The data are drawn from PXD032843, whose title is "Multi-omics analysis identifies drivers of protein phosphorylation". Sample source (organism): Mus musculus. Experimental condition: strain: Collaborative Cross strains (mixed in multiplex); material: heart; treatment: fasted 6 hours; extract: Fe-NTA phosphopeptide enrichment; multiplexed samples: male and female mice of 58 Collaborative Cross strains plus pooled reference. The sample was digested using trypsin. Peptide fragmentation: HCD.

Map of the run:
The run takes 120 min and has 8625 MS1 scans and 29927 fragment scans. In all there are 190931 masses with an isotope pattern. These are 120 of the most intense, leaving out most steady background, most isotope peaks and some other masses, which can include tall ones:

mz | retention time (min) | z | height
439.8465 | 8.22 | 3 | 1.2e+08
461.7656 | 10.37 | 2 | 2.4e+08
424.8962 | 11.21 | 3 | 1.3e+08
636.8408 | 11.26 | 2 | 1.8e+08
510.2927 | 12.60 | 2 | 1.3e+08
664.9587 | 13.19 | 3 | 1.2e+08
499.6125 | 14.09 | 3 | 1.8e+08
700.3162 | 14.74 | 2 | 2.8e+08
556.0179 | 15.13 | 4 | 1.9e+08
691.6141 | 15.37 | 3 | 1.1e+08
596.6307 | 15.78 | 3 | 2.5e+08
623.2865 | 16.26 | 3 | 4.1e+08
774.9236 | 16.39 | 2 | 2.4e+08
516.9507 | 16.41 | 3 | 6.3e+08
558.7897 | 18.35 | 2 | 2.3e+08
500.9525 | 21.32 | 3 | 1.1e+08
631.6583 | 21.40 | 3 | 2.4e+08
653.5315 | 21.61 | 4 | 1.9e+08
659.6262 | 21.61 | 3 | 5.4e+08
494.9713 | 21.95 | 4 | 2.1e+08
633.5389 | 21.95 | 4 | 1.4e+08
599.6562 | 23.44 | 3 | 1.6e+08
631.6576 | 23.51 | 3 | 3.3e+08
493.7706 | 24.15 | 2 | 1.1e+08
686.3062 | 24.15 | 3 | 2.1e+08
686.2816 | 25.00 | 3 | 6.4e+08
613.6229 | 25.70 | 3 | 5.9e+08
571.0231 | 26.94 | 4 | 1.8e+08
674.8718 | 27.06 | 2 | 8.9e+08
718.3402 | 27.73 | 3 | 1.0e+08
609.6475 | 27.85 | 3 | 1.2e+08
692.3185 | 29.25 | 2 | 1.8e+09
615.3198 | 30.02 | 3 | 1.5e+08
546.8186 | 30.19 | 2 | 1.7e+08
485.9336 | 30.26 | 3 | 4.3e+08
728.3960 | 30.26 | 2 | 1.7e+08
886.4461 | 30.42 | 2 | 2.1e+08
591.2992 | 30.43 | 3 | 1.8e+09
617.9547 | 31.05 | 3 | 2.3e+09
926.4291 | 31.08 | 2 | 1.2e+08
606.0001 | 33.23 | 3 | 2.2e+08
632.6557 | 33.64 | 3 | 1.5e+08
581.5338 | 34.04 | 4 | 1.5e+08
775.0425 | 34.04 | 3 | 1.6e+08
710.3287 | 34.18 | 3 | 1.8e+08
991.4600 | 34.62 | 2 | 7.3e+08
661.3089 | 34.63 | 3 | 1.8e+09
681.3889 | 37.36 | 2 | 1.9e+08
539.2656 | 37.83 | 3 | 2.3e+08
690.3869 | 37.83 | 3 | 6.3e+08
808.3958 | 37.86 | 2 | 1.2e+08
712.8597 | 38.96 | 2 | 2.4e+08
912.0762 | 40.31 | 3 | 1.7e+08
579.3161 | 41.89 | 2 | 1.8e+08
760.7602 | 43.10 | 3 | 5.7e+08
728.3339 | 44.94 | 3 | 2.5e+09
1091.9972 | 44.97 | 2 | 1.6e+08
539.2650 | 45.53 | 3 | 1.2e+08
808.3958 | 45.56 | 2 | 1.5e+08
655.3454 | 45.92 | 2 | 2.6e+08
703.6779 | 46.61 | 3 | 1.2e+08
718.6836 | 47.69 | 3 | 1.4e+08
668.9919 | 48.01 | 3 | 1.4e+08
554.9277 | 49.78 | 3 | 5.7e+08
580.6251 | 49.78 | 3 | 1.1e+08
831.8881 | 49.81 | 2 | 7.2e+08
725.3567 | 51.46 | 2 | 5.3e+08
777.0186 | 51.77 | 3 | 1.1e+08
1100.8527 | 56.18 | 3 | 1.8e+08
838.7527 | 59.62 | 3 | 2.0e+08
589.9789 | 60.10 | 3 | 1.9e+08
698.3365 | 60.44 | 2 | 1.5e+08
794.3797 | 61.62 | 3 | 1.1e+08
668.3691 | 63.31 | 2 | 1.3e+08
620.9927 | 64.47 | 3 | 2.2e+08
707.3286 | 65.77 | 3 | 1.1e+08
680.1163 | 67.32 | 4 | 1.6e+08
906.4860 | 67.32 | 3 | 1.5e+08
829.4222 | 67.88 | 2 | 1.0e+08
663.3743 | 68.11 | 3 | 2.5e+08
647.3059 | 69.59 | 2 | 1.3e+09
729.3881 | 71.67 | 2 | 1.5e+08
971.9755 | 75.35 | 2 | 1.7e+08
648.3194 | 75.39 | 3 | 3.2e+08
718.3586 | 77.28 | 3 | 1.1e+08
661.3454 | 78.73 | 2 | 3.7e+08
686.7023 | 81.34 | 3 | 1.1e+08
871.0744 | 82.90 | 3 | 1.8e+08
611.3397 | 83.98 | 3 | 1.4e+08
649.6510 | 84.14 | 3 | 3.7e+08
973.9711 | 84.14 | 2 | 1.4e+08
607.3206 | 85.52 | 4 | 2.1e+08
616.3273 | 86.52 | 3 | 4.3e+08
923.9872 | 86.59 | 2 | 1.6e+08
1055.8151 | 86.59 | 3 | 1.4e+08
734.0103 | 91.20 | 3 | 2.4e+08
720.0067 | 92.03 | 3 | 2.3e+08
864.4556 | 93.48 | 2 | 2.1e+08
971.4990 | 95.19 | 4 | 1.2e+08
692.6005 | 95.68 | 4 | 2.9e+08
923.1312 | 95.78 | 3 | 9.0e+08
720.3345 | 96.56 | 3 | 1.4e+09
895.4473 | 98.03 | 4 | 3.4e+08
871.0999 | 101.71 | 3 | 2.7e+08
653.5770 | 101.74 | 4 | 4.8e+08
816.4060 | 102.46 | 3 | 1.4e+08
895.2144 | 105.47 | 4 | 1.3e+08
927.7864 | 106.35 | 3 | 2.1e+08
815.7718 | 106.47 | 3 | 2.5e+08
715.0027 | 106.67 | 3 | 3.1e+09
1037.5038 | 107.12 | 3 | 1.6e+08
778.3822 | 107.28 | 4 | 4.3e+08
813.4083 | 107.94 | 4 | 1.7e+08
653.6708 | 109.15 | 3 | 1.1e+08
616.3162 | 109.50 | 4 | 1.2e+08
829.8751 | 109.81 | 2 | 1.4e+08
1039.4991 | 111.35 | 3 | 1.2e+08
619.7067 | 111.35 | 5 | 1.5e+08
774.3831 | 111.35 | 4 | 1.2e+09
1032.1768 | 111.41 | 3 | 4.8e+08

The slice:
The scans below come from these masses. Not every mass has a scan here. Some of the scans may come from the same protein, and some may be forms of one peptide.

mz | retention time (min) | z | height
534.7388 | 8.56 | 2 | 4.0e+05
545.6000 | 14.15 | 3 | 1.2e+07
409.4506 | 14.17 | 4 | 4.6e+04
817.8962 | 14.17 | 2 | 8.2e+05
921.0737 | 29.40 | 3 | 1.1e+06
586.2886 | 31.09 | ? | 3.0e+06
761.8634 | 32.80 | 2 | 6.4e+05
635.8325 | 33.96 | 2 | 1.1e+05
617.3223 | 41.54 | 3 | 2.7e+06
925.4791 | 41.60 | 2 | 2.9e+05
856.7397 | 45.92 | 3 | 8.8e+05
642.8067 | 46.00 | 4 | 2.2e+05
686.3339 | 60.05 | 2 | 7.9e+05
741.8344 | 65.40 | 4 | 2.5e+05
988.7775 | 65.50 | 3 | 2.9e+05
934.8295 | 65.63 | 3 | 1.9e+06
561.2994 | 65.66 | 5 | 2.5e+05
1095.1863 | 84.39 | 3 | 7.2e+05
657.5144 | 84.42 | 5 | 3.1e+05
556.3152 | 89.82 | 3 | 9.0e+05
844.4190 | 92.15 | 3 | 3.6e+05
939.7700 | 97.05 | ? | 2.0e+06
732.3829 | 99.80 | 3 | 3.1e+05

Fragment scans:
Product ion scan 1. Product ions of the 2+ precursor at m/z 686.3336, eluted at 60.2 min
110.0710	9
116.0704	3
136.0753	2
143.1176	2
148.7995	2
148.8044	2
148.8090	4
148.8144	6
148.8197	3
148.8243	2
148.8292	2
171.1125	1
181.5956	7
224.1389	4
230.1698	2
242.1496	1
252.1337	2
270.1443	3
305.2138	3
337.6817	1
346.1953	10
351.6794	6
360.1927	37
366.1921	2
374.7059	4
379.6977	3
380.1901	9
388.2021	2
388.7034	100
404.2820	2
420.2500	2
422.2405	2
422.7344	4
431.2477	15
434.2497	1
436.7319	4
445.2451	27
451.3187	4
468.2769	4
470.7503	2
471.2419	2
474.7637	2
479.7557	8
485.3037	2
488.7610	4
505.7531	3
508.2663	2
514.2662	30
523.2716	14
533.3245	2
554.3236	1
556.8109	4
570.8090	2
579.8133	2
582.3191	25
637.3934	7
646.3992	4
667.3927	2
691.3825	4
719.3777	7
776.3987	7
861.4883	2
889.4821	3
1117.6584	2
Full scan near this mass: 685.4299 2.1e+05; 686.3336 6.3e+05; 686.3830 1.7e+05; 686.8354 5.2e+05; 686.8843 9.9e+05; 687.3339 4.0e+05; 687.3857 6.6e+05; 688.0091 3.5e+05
Fragment matches:
116.07 → y1 +P
468.28 → b1 +[+304.2071]-Y
582.32 → b2 +N
719.38 → b3 +H
776.40 → b4 +G
388.70 → b4^2+
889.48 → b5 +L
445.25 → b5^2+
379.70 → b4-H2O^2+
380.19 → b4-NH3^2+
436.73 → b5-NH3^2+
479.76 → b6-H3PO4^2+
523.27 → b7-H3PO4^2+
579.81 → b8-H3PO4^2+
554.32 → a2
691.38 → a3
861.49 → a5
143.12 → internal GL-CO
171.11 → internal GL
110.07 → Imm-H
136.08 → Imm-Y
305.21 → cleaved tag
Putative IDs:
1. [+304.2071]-YNHGLS[+79.9663]SLP, 0.60
2. [+304.2071]-YNHGLSS[+79.9663]LP, 0.40
Too few site-determining ions to place the modification firmly.

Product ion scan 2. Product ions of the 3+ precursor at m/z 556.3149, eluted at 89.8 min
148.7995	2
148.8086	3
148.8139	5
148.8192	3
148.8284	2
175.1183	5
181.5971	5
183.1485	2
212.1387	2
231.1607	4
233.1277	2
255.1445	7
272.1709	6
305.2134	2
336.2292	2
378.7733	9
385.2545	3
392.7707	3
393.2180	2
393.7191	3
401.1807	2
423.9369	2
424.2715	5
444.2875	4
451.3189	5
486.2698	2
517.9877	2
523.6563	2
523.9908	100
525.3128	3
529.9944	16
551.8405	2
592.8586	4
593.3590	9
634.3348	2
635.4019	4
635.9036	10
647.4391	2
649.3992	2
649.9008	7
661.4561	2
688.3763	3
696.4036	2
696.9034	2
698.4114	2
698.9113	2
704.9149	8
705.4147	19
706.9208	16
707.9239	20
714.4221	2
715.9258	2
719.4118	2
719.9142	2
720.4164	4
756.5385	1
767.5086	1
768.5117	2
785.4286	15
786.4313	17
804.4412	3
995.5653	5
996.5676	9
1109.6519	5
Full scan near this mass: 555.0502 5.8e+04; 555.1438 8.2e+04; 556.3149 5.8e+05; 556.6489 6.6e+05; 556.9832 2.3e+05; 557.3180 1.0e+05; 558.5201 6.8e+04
Fragment matches:
175.12 → y1 +R
272.17 → y2 +P
385.25 → y3 +L
231.16 → b1^2+ +[+304.2071]-R
336.23 → b3^2+ +LP
392.77 → b4^2+ +I
255.14 → y2-NH3
525.31 → y5-H3PO4
688.38 → y6-H3PO4
785.43 → y7-H3PO4
393.22 → y7-H3PO4^2+
995.57 → y9-H3PO4
767.51 → b4-NH3
592.86 → b8-H3PO4^2+
649.40 → b9-H3PO4^2+
523.66 → precursor-H3PO4^3+
305.21 → cleaved tag
Putative IDs:
1. [+304.2071]-RLPIPYGT[+79.9663]LPR, 0.99

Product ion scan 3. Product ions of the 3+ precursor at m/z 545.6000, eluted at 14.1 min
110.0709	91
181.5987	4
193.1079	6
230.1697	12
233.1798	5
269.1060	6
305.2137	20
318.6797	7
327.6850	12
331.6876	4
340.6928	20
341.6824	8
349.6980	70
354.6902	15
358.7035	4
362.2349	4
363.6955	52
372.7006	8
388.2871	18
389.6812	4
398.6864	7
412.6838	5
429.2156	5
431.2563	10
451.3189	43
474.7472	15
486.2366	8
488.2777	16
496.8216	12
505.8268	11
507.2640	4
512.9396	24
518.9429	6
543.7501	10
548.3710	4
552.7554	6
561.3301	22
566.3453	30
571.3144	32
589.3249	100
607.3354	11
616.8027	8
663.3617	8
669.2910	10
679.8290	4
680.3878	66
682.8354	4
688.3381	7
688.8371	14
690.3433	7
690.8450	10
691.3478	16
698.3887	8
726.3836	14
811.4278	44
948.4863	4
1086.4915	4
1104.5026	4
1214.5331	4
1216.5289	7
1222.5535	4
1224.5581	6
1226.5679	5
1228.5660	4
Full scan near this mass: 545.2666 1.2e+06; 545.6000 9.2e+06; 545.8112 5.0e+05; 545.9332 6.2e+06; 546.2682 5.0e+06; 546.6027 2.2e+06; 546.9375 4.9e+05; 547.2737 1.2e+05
Fragment matches:
451.32 → y1 +K[+304.2071]
566.35 → y2 +D
680.39 → y3 +N
811.43 → y4 +M
948.49 → y5 +H
474.75 → y5^2+
362.23 → b1 +[+304.2071]-G
412.68 → b5^2+
663.36 → y3-NH3
431.26 → b2-H3PO4
488.28 → b3-H3PO4
589.32 → b4-H3PO4
669.29 → b4-H2O
726.38 → b5-H3PO4
363.70 → b5-H3PO4^2+
429.22 → b6-H3PO4^2+
486.24 → b7-H3PO4^2+
1086.49 → b8-H3PO4
543.75 → b8-H3PO4^2+
512.94 → precursor-H3PO4^3+
269.11 → internal HM
110.07 → Imm-H
305.21 → cleaved tag
Putative IDs:
1. [+304.2071]-GS[+79.9663]GTHMNDK[+304.2071], 0.99

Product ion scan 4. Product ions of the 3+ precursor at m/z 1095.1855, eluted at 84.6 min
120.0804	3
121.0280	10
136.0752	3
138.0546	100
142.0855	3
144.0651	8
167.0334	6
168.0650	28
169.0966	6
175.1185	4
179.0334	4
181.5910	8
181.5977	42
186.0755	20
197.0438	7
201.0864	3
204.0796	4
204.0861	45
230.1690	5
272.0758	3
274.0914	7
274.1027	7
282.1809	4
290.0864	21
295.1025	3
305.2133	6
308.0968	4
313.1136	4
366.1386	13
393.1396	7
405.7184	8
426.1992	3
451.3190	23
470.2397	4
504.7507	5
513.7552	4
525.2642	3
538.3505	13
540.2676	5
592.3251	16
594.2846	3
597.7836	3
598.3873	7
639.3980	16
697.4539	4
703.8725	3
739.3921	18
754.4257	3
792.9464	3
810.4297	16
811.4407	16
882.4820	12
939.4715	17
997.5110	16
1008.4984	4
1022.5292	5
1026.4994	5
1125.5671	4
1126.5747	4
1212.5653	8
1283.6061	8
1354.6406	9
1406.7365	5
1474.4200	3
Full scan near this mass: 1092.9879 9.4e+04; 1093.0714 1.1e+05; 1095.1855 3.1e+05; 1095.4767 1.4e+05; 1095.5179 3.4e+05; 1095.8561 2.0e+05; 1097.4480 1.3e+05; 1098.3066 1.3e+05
Fragment matches:
451.32 → y1 +K[+304.2071]
538.35 → y2 +S
639.40 → y3 +T
754.43 → y4 +D
811.44 → y5 +G
882.48 → y6 +A
997.51 → y7 +D
1125.57 → y8 +Q
1406.74 → y11 +PAL
703.87 → y11^2+
592.33 → b3 +[+304.2071]-GTE
739.39 → b4 +F
810.43 → b5 +A
939.47 → b6 +E
1026.50 → b7 +S
1212.57 → b9 +AD
1283.61 → b10 +A
1354.64 → b11 +A
1008.50 → b7-H2O
274.10 → internal SAD
282.18 → internal PAL
525.26 → internal PALQD
120.08 → Imm-F
305.21 → cleaved tag
1126.57 → y8 M+1
Putative IDs:
1. [+304.2071]-GTEFAESADAALQS[+79.9663]DPALQDAGDTSK[+304.2071], 0.99

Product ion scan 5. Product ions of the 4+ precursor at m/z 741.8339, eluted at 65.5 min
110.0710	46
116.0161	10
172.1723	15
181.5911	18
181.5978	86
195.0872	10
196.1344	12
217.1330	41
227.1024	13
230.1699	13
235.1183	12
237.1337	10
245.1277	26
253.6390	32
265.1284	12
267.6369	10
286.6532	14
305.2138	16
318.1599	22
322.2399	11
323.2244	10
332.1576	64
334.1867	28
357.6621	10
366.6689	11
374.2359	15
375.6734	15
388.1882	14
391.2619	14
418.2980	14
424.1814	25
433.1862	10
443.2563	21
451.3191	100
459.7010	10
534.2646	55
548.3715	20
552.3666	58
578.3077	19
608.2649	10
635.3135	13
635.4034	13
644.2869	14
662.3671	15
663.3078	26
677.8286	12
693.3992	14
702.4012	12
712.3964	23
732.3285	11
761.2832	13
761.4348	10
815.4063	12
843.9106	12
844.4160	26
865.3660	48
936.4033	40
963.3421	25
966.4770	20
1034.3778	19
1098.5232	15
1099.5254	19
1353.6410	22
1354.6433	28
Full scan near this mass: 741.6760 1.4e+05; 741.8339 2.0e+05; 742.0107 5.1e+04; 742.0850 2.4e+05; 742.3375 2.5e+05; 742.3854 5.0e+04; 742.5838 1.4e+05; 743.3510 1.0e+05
Fragment matches:
451.32 → y1 +K[+304.2071]
552.37 → y2 +T
712.40 → y3 +C[+57.0215]
1098.52 → y6 +PEC[+57.0215]
1353.64 → y9 +PGT
843.91 → y12^2+ +PVH
761.28 → b3 +[+304.2071]-S[+79.9663]C[+57.0215]E
963.34 → b5 +SD
1034.38 → b6 +A
534.26 → b2-H3PO4
663.31 → b3-H3PO4
865.37 → b5-H3PO4
936.40 → b6-H3PO4
334.19 → internal PVH
578.31 → internal PFPVH
110.07 → Imm-H
305.21 → cleaved tag
1099.53 → y6 M+1
1354.64 → y9 M+1
Putative IDs:
1. [+304.2071]-S[+79.9663]C[+57.0215]ESDAPFPVHPGTPEC[+57.0215]C[+57.0215]TK[+304.2071], 0.99

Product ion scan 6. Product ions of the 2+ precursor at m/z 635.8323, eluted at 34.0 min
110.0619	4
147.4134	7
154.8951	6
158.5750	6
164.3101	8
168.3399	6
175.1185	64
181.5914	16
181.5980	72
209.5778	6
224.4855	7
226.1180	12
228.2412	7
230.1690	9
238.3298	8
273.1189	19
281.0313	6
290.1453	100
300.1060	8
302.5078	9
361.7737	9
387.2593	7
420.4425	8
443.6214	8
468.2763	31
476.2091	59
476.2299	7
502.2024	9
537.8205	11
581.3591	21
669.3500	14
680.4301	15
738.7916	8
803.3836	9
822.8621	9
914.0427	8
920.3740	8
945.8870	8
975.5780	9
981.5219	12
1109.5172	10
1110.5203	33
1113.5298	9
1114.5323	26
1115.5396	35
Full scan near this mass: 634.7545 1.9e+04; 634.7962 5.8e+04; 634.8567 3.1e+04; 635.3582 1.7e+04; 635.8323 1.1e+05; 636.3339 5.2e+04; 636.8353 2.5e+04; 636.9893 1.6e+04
Fragment matches:
175.12 → y1 +R
290.15 → y2 +D
476.21 → y4 +AD
803.38 → y7 +IVD
468.28 → b1 +[+304.2071]-Y
581.36 → b2 +I
680.43 → b3 +V
981.52 → b6 +DAD
273.12 → y2-NH3
Putative IDs:
1. [+304.2071]-YIVDADDR, 0.99

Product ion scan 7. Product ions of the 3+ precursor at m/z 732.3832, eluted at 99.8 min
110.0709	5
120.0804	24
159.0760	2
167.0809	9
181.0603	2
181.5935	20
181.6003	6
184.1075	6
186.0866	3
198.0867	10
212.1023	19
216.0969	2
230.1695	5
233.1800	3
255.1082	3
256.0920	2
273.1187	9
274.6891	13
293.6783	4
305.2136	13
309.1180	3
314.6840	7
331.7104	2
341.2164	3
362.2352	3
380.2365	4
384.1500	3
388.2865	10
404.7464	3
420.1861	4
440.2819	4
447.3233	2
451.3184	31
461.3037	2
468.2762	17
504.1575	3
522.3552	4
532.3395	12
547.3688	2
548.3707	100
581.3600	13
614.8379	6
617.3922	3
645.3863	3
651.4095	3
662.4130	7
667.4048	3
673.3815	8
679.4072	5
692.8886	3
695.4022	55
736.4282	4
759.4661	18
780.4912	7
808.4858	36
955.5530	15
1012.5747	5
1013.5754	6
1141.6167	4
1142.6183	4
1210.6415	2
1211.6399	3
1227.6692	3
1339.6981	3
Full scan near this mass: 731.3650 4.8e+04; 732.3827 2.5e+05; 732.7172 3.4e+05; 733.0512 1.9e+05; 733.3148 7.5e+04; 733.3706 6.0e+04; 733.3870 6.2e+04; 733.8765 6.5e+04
Fragment matches:
451.32 → y1 +K[+304.2071]
548.37 → y2 +P
274.69 → y2^2+
662.41 → y3 +N
331.71 → y3^2+
759.47 → y4 +P
380.24 → y4^2+
468.28 → b1 +[+304.2071]-Y
581.36 → b2 +L
695.40 → b3 +N
808.49 → b4 +I
955.55 → b5 +F
1012.57 → b6 +G
1141.62 → b7 +E
645.39 → y3-NH3
1142.62 → y8-H3PO4
1210.64 → b8-H3PO4
440.28 → a1
667.40 → a3
780.49 → a4
184.11 → internal PN-CO
212.10 → internal PN
341.22 → internal LNI
120.08 → Imm-F
305.21 → cleaved tag
1013.58 → b6 M+1
1211.64 → b8-H3PO4 M+1
Putative IDs:
1. [+304.2071]-YLNIFGES[+79.9663]QPNPK[+304.2071], 0.99

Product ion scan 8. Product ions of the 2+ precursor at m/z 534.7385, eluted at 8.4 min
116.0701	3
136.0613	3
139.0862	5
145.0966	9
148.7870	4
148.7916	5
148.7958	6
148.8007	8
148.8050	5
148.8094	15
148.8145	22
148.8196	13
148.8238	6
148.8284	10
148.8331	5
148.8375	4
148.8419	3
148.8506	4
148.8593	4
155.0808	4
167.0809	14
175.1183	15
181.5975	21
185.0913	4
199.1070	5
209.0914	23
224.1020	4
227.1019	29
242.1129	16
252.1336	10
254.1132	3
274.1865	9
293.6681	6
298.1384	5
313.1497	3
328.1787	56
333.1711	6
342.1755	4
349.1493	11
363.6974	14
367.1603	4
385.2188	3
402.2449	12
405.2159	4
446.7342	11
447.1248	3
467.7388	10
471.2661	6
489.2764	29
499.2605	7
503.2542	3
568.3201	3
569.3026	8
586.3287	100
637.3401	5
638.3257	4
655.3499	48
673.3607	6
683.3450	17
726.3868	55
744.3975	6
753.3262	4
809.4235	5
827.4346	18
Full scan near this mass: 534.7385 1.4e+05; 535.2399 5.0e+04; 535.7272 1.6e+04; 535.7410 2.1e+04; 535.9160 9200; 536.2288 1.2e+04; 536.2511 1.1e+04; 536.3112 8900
Fragment matches:
175.12 → y1 +R
274.19 → y2 +V
402.24 → y3 +Q
489.28 → y4 +S
586.33 → y5 +P
293.67 → y5^2+
753.33 → y6 +S[+79.9663]
385.22 → y3-NH3
471.27 → y4-H2O
568.32 → y5-H2O
569.30 → y5-NH3
655.35 → y6-H3PO4
328.18 → y6-H3PO4^2+
726.39 → y7-H3PO4
363.70 → y7-H3PO4^2+
827.43 → y8-H3PO4
227.10 → b2-H2O
298.14 → b3-H2O
116.07 → a1
167.08 → internal PS-H2O
185.09 → internal PS
313.15 → internal PSQ
Putative IDs:
1. [+42.0106]-TTAS[+79.9663]PSQVR, 0.99

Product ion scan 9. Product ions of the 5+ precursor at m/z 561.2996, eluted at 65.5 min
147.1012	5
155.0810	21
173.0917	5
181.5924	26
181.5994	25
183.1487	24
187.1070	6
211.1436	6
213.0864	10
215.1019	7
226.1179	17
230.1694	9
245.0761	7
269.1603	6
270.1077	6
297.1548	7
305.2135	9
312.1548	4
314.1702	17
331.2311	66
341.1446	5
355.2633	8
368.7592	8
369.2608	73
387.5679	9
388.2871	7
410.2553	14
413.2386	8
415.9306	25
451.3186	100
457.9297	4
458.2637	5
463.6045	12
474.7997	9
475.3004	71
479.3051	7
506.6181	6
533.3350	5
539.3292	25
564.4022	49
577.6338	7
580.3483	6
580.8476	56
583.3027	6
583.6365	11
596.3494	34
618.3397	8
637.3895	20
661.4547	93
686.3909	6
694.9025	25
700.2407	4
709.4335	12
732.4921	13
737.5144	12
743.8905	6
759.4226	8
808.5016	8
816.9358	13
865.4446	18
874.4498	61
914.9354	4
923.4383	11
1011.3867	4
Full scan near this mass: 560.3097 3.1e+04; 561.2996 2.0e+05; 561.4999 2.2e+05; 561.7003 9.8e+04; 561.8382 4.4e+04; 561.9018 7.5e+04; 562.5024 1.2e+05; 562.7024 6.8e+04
Fragment matches:
451.32 → y1 +K[+304.2071]
564.40 → y2 +L
661.45 → y3 +P
331.23 → y3^2+
732.49 → y4 +A
479.31 → y7^2+ +PGA
737.51 → b1 +[+304.2071]-K[+304.2071]
369.26 → b1^2+
475.30 → b3^2+ +PD
539.33 → b4^2+ +Q
743.89 → b7^2+ +T[+79.9663]LD
923.44 → b10^2+ +EDD
580.85 → b5-H3PO4^2+
637.39 → b6-H3PO4^2+
694.90 → b7-H3PO4^2+
759.42 → b8-H3PO4^2+
816.94 → b9-H3PO4^2+
874.45 → b10-H3PO4^2+
155.08 → internal PG
183.15 → internal PL-CO
211.14 → internal PL
213.09 → internal PD
226.12 → internal PGA
245.08 → internal DE
270.11 → internal DPG
297.15 → internal PGAA
341.14 → internal PDQ
305.21 → cleaved tag
Putative IDs:
1. [+304.2071]-K[+304.2071]PDQT[+79.9663]LDEDDPGAAPLK[+304.2071], 0.99

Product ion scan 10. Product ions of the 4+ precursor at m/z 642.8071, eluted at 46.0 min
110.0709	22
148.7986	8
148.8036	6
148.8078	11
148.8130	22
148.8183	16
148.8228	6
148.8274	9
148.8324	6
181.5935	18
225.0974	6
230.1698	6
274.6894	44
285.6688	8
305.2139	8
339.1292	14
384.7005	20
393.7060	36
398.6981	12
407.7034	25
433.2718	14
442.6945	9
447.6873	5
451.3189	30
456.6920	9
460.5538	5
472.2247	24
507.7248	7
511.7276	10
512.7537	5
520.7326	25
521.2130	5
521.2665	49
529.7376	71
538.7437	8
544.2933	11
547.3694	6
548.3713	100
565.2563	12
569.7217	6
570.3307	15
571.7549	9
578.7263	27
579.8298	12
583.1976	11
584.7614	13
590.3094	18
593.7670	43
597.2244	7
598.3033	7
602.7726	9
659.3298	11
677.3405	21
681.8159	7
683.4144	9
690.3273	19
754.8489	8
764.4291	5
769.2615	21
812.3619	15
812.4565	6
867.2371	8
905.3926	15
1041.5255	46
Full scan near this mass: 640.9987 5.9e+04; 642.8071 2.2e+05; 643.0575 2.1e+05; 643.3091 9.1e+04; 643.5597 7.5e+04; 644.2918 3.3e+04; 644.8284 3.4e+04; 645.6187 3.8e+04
Fragment matches:
451.32 → y1 +K[+304.2071]
548.37 → y2 +P
274.69 → y2^2+
433.27 → b1 +[+304.2071]-Q
570.33 → b2 +H
285.67 → b2^2+
683.41 → b3 +L
812.46 → b4 +E
1041.53 → b6 +ND
521.27 → b6^2+
598.30 → b8^2+ +PG
512.75 → b6-NH3^2+
690.33 → b10-H3PO4^2+
754.85 → b11-H3PO4^2+
812.36 → b12-H3PO4^2+
905.39 → b14-H3PO4^2+
110.07 → Imm-H
305.21 → cleaved tag
Putative IDs:
1. [+304.2071]-QHLENDPGS[+79.9663]N[+0.9840]EDADIPK[+304.2071], 0.90

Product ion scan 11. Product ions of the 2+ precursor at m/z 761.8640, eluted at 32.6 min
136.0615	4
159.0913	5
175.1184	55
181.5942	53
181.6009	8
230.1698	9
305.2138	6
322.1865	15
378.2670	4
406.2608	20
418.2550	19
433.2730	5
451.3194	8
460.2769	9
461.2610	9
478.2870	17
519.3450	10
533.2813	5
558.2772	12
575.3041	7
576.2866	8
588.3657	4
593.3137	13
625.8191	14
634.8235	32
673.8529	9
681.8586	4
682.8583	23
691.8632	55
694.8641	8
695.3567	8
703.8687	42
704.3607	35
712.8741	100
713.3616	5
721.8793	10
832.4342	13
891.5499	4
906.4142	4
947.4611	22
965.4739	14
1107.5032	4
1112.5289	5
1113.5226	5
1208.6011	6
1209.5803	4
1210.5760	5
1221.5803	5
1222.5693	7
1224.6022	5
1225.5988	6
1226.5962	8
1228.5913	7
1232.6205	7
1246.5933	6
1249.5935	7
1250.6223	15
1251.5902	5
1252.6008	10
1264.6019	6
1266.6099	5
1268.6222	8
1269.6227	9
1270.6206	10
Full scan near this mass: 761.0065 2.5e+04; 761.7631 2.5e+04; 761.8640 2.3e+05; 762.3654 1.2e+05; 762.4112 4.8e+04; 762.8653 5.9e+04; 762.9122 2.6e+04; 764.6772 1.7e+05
Fragment matches:
175.12 → y1 +R
478.29 → y3 +FR
593.31 → y4 +D
406.26 → b1 +[+304.2071]-T
519.35 → b2 +L
460.28 → y3-H2O
461.26 → y3-NH3
575.30 → y4-H2O
576.29 → y4-NH3
588.37 → b3-H3PO4
832.43 → b5-H3PO4
947.46 → b6-H3PO4
1250.62 → b8-H3PO4
625.82 → b8-H3PO4^2+
378.27 → a1
712.87 → precursor-H3PO4^2+
305.21 → cleaved tag
Putative IDs:
1. [+304.2071]-TLS[+79.9663]EDDFRR, 0.99

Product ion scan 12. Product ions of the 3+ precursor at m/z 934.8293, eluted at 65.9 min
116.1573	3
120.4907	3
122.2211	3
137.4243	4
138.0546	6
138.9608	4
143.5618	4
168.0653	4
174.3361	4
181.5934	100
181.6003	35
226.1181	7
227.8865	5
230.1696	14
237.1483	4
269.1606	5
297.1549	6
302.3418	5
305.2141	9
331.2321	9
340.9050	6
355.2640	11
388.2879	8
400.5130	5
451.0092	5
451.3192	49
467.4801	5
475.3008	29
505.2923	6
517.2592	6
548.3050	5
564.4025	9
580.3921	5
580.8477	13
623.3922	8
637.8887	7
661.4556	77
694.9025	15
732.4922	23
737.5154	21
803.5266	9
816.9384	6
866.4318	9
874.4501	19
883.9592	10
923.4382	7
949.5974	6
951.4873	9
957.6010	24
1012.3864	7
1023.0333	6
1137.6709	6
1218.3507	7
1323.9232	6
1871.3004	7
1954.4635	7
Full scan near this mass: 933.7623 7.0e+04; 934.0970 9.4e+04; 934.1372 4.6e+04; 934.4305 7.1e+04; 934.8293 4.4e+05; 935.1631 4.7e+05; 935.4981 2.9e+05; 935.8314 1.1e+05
Same neutral mass as scan 9, in a different charge state and at about the same time. Shared peaks include that scan's b1, b3^2+, b10^2+, y1, y2, y3, y3^2+ and y4.
Fragment matches:
451.32 → y1 +K[+304.2071]
564.40 → y2 +L
661.46 → y3 +P
331.23 → y3^2+
732.49 → y4 +A
803.53 → y5 +A
957.60 → y7 +PG
737.52 → b1 +[+304.2071]-K[+304.2071]
949.60 → b3 +PD
475.30 → b3^2+
923.44 → b10^2+
580.85 → b5-H3PO4^2+
694.90 → b7-H3PO4^2+
816.94 → b9-H3PO4^2+
874.45 → b10-H3PO4^2+
951.49 → b12-H3PO4^2+
226.12 → internal PGA
297.15 → internal PGAA
305.21 → cleaved tag
Putative IDs:
1. [+304.2071]-K[+304.2071]PDQT[+79.9663]LDEDDPGAAPLK[+304.2071], 0.99

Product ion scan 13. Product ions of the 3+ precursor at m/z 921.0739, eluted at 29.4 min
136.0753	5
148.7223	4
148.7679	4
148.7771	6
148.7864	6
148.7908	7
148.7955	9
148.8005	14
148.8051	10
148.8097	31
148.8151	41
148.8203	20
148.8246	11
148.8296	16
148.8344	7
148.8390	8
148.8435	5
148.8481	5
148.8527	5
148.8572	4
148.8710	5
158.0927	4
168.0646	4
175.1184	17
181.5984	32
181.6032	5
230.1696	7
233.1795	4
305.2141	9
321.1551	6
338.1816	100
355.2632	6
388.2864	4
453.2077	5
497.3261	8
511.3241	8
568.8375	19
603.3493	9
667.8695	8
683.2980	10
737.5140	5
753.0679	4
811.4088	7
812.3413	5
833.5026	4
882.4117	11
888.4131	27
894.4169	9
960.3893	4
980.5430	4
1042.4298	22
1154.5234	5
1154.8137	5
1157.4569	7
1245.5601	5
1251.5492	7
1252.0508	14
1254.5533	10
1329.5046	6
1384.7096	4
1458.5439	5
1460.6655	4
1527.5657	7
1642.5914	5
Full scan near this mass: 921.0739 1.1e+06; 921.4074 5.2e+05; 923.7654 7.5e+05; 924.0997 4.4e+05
Fragment matches: none
Putative IDs: no peptide assigned

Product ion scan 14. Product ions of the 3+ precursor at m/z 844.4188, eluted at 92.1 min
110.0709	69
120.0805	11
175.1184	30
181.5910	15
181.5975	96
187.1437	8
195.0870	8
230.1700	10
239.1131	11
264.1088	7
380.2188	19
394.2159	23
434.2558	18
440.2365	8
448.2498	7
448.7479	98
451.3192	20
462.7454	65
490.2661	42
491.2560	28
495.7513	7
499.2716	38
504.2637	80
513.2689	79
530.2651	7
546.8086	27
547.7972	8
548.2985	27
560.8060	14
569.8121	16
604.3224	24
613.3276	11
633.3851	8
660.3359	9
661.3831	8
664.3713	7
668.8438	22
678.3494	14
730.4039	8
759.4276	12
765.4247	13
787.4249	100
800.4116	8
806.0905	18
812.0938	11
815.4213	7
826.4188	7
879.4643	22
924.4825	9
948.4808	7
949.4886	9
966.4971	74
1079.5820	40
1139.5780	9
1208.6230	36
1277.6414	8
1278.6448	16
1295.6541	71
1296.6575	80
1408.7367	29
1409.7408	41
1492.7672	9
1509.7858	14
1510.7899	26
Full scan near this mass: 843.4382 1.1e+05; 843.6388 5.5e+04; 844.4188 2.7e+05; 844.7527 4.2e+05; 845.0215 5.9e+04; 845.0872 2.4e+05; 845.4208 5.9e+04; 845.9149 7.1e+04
Fragment matches:
175.12 → y1 +R
664.37 → y5
765.42 → y6 +T
879.46 → y7 +N
440.24 → y7^2+
966.50 → y8 +S
1079.58 → y9 +L
1208.62 → y10 +E
1295.65 → y11 +S
1408.74 → y12 +L
1509.79 → y13 +T
434.26 → b1 +[+304.2071]-E
548.30 → b2 +N
661.38 → b3 +I
948.48 → y8-H2O
1277.64 → y11-H2O
1492.77 → y13-NH3
730.40 → b4-H3PO4
787.42 → b5-H3PO4
924.48 → b6-H3PO4
462.75 → b6-H3PO4^2+
513.27 → b7-H3PO4^2+
569.81 → b8-H3PO4^2+
613.33 → b9-H3PO4^2+
633.39 → a3
195.09 → internal GH
239.11 → internal HT
490.27 → internal QTFL
110.07 → Imm-H
120.08 → Imm-F
949.49 → y8-H2O M+1
1296.66 → y11 M+1
1409.74 → y12 M+1
Putative IDs:
1. [+304.2071]-ENIS[+79.9663]GHTLSELSNTQTFLR, 0.99

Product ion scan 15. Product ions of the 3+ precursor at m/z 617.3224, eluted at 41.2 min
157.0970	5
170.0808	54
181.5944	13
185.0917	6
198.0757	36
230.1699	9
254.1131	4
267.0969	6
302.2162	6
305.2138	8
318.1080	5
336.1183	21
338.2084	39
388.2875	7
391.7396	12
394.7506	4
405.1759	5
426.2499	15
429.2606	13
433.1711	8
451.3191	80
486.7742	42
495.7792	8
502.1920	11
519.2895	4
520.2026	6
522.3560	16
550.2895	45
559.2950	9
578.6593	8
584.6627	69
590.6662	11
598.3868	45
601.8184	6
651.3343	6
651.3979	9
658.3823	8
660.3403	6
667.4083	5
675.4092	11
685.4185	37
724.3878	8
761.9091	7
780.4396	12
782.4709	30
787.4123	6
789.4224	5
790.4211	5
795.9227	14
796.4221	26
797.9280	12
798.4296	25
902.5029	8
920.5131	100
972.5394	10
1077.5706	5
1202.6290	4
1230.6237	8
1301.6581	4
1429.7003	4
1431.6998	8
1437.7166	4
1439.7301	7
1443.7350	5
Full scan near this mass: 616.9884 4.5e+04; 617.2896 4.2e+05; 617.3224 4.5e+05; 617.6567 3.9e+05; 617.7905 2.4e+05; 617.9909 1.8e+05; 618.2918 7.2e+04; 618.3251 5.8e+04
Fragment matches:
451.32 → y1 +K[+304.2071]
522.36 → y2 +A
651.40 → y3 +E
780.44 → y4 +E
675.41 → b3 +[+304.2071]-RVD
338.21 → b3^2+
394.75 → b4^2+ +L
1077.57 → y7-H3PO4
658.38 → b3-NH3
429.26 → b5-H3PO4^2+
972.54 → b6-H3PO4
486.77 → b6-H3PO4^2+
1230.62 → b8-H3PO4
1301.66 → b9-H3PO4
651.33 → b9-H3PO4^2+
584.66 → precursor-H3PO4^3+
305.21 → cleaved tag
Putative IDs:
1. [+304.2071]-RVDLS[+79.9663]DEEAK[+304.2071], 0.99

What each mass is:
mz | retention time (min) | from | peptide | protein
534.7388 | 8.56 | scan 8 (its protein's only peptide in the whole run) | [+42.0106]-TTAS[+79.9663]PSQVR | Fth1 (rests on one peptide)
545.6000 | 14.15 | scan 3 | [+304.2071]-GS[+79.9663]GTHMNDK[+304.2071] | Bsg
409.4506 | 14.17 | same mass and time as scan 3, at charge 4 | [+304.2071]-GS[+79.9663]GTHMNDK[+304.2071] | Bsg
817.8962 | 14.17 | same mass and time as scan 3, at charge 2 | [+304.2071]-GS[+79.9663]GTHMNDK[+304.2071] | Bsg
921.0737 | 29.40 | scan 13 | not assigned | -
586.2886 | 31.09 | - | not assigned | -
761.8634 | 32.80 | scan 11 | [+304.2071]-TLS[+79.9663]EDDFRR | Scn7a
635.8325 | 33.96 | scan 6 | [+304.2071]-YIVDADDR | Bsg
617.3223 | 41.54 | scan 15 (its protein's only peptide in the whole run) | [+304.2071]-RVDLS[+79.9663]DEEAK[+304.2071] | Pold3 (rests on one peptide)
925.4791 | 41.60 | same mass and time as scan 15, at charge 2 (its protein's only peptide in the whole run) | [+304.2071]-RVDLS[+79.9663]DEEAK[+304.2071] | Pold3 (rests on one peptide)
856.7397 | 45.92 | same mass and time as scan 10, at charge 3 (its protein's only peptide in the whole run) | [+304.2071]-QHLENDPGS[+79.9663]N[+0.9840]EDADIPK[+304.2071] | Txnl1 (rests on one peptide)
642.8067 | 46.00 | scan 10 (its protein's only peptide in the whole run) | [+304.2071]-QHLENDPGS[+79.9663]N[+0.9840]EDADIPK[+304.2071] | Txnl1 (rests on one peptide)
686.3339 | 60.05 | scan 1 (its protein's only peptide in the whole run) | [+304.2071]-YNHGLS[+79.9663]SLP (site uncertain) | Chchd10 (rests on one peptide)
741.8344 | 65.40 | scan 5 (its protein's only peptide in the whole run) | [+304.2071]-S[+79.9663]C[+57.0215]ESDAPFPVHPGTPEC[+57.0215]C[+57.0215]TK[+304.2071] | Gc (rests on one peptide)
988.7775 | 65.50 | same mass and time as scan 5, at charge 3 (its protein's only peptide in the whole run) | [+304.2071]-S[+79.9663]C[+57.0215]ESDAPFPVHPGTPEC[+57.0215]C[+57.0215]TK[+304.2071] | Gc (rests on one peptide)
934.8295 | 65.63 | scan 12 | [+304.2071]-K[+304.2071]PDQT[+79.9663]LDEDDPGAAPLK[+304.2071] | Bsg
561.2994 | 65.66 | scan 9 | [+304.2071]-K[+304.2071]PDQT[+79.9663]LDEDDPGAAPLK[+304.2071] | Bsg
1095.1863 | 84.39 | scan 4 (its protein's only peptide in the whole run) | [+304.2071]-GTEFAESADAALQS[+79.9663]DPALQDAGDTSK[+304.2071] | Gypc (rests on one peptide)
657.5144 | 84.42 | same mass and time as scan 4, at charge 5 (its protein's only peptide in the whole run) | [+304.2071]-GTEFAESADAALQS[+79.9663]DPALQDAGDTSK[+304.2071] | Gypc (rests on one peptide)
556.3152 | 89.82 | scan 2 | [+304.2071]-RLPIPYGT[+79.9663]LPR | Scn7a
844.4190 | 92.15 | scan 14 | [+304.2071]-ENIS[+79.9663]GHTLSELSNTQTFLR | Scn7a
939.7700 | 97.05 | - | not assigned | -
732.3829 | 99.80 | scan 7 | [+304.2071]-YLNIFGES[+79.9663]QPNPK[+304.2071] | Slc25a13

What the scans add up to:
- Scans 2, 11 and 14: 3 peptides of Sodium channel protein type 7 subunit alpha (Scn7a, B1AYL1). These scans cover residues 50-60, 787-805 and 1509-1517 of its 1681 residues.
- Scans 3, 6, 9 and 12: 3 peptides of Basigin (Bsg, P18572). These scans cover residues 190-197 and 354-379 of its 389 residues.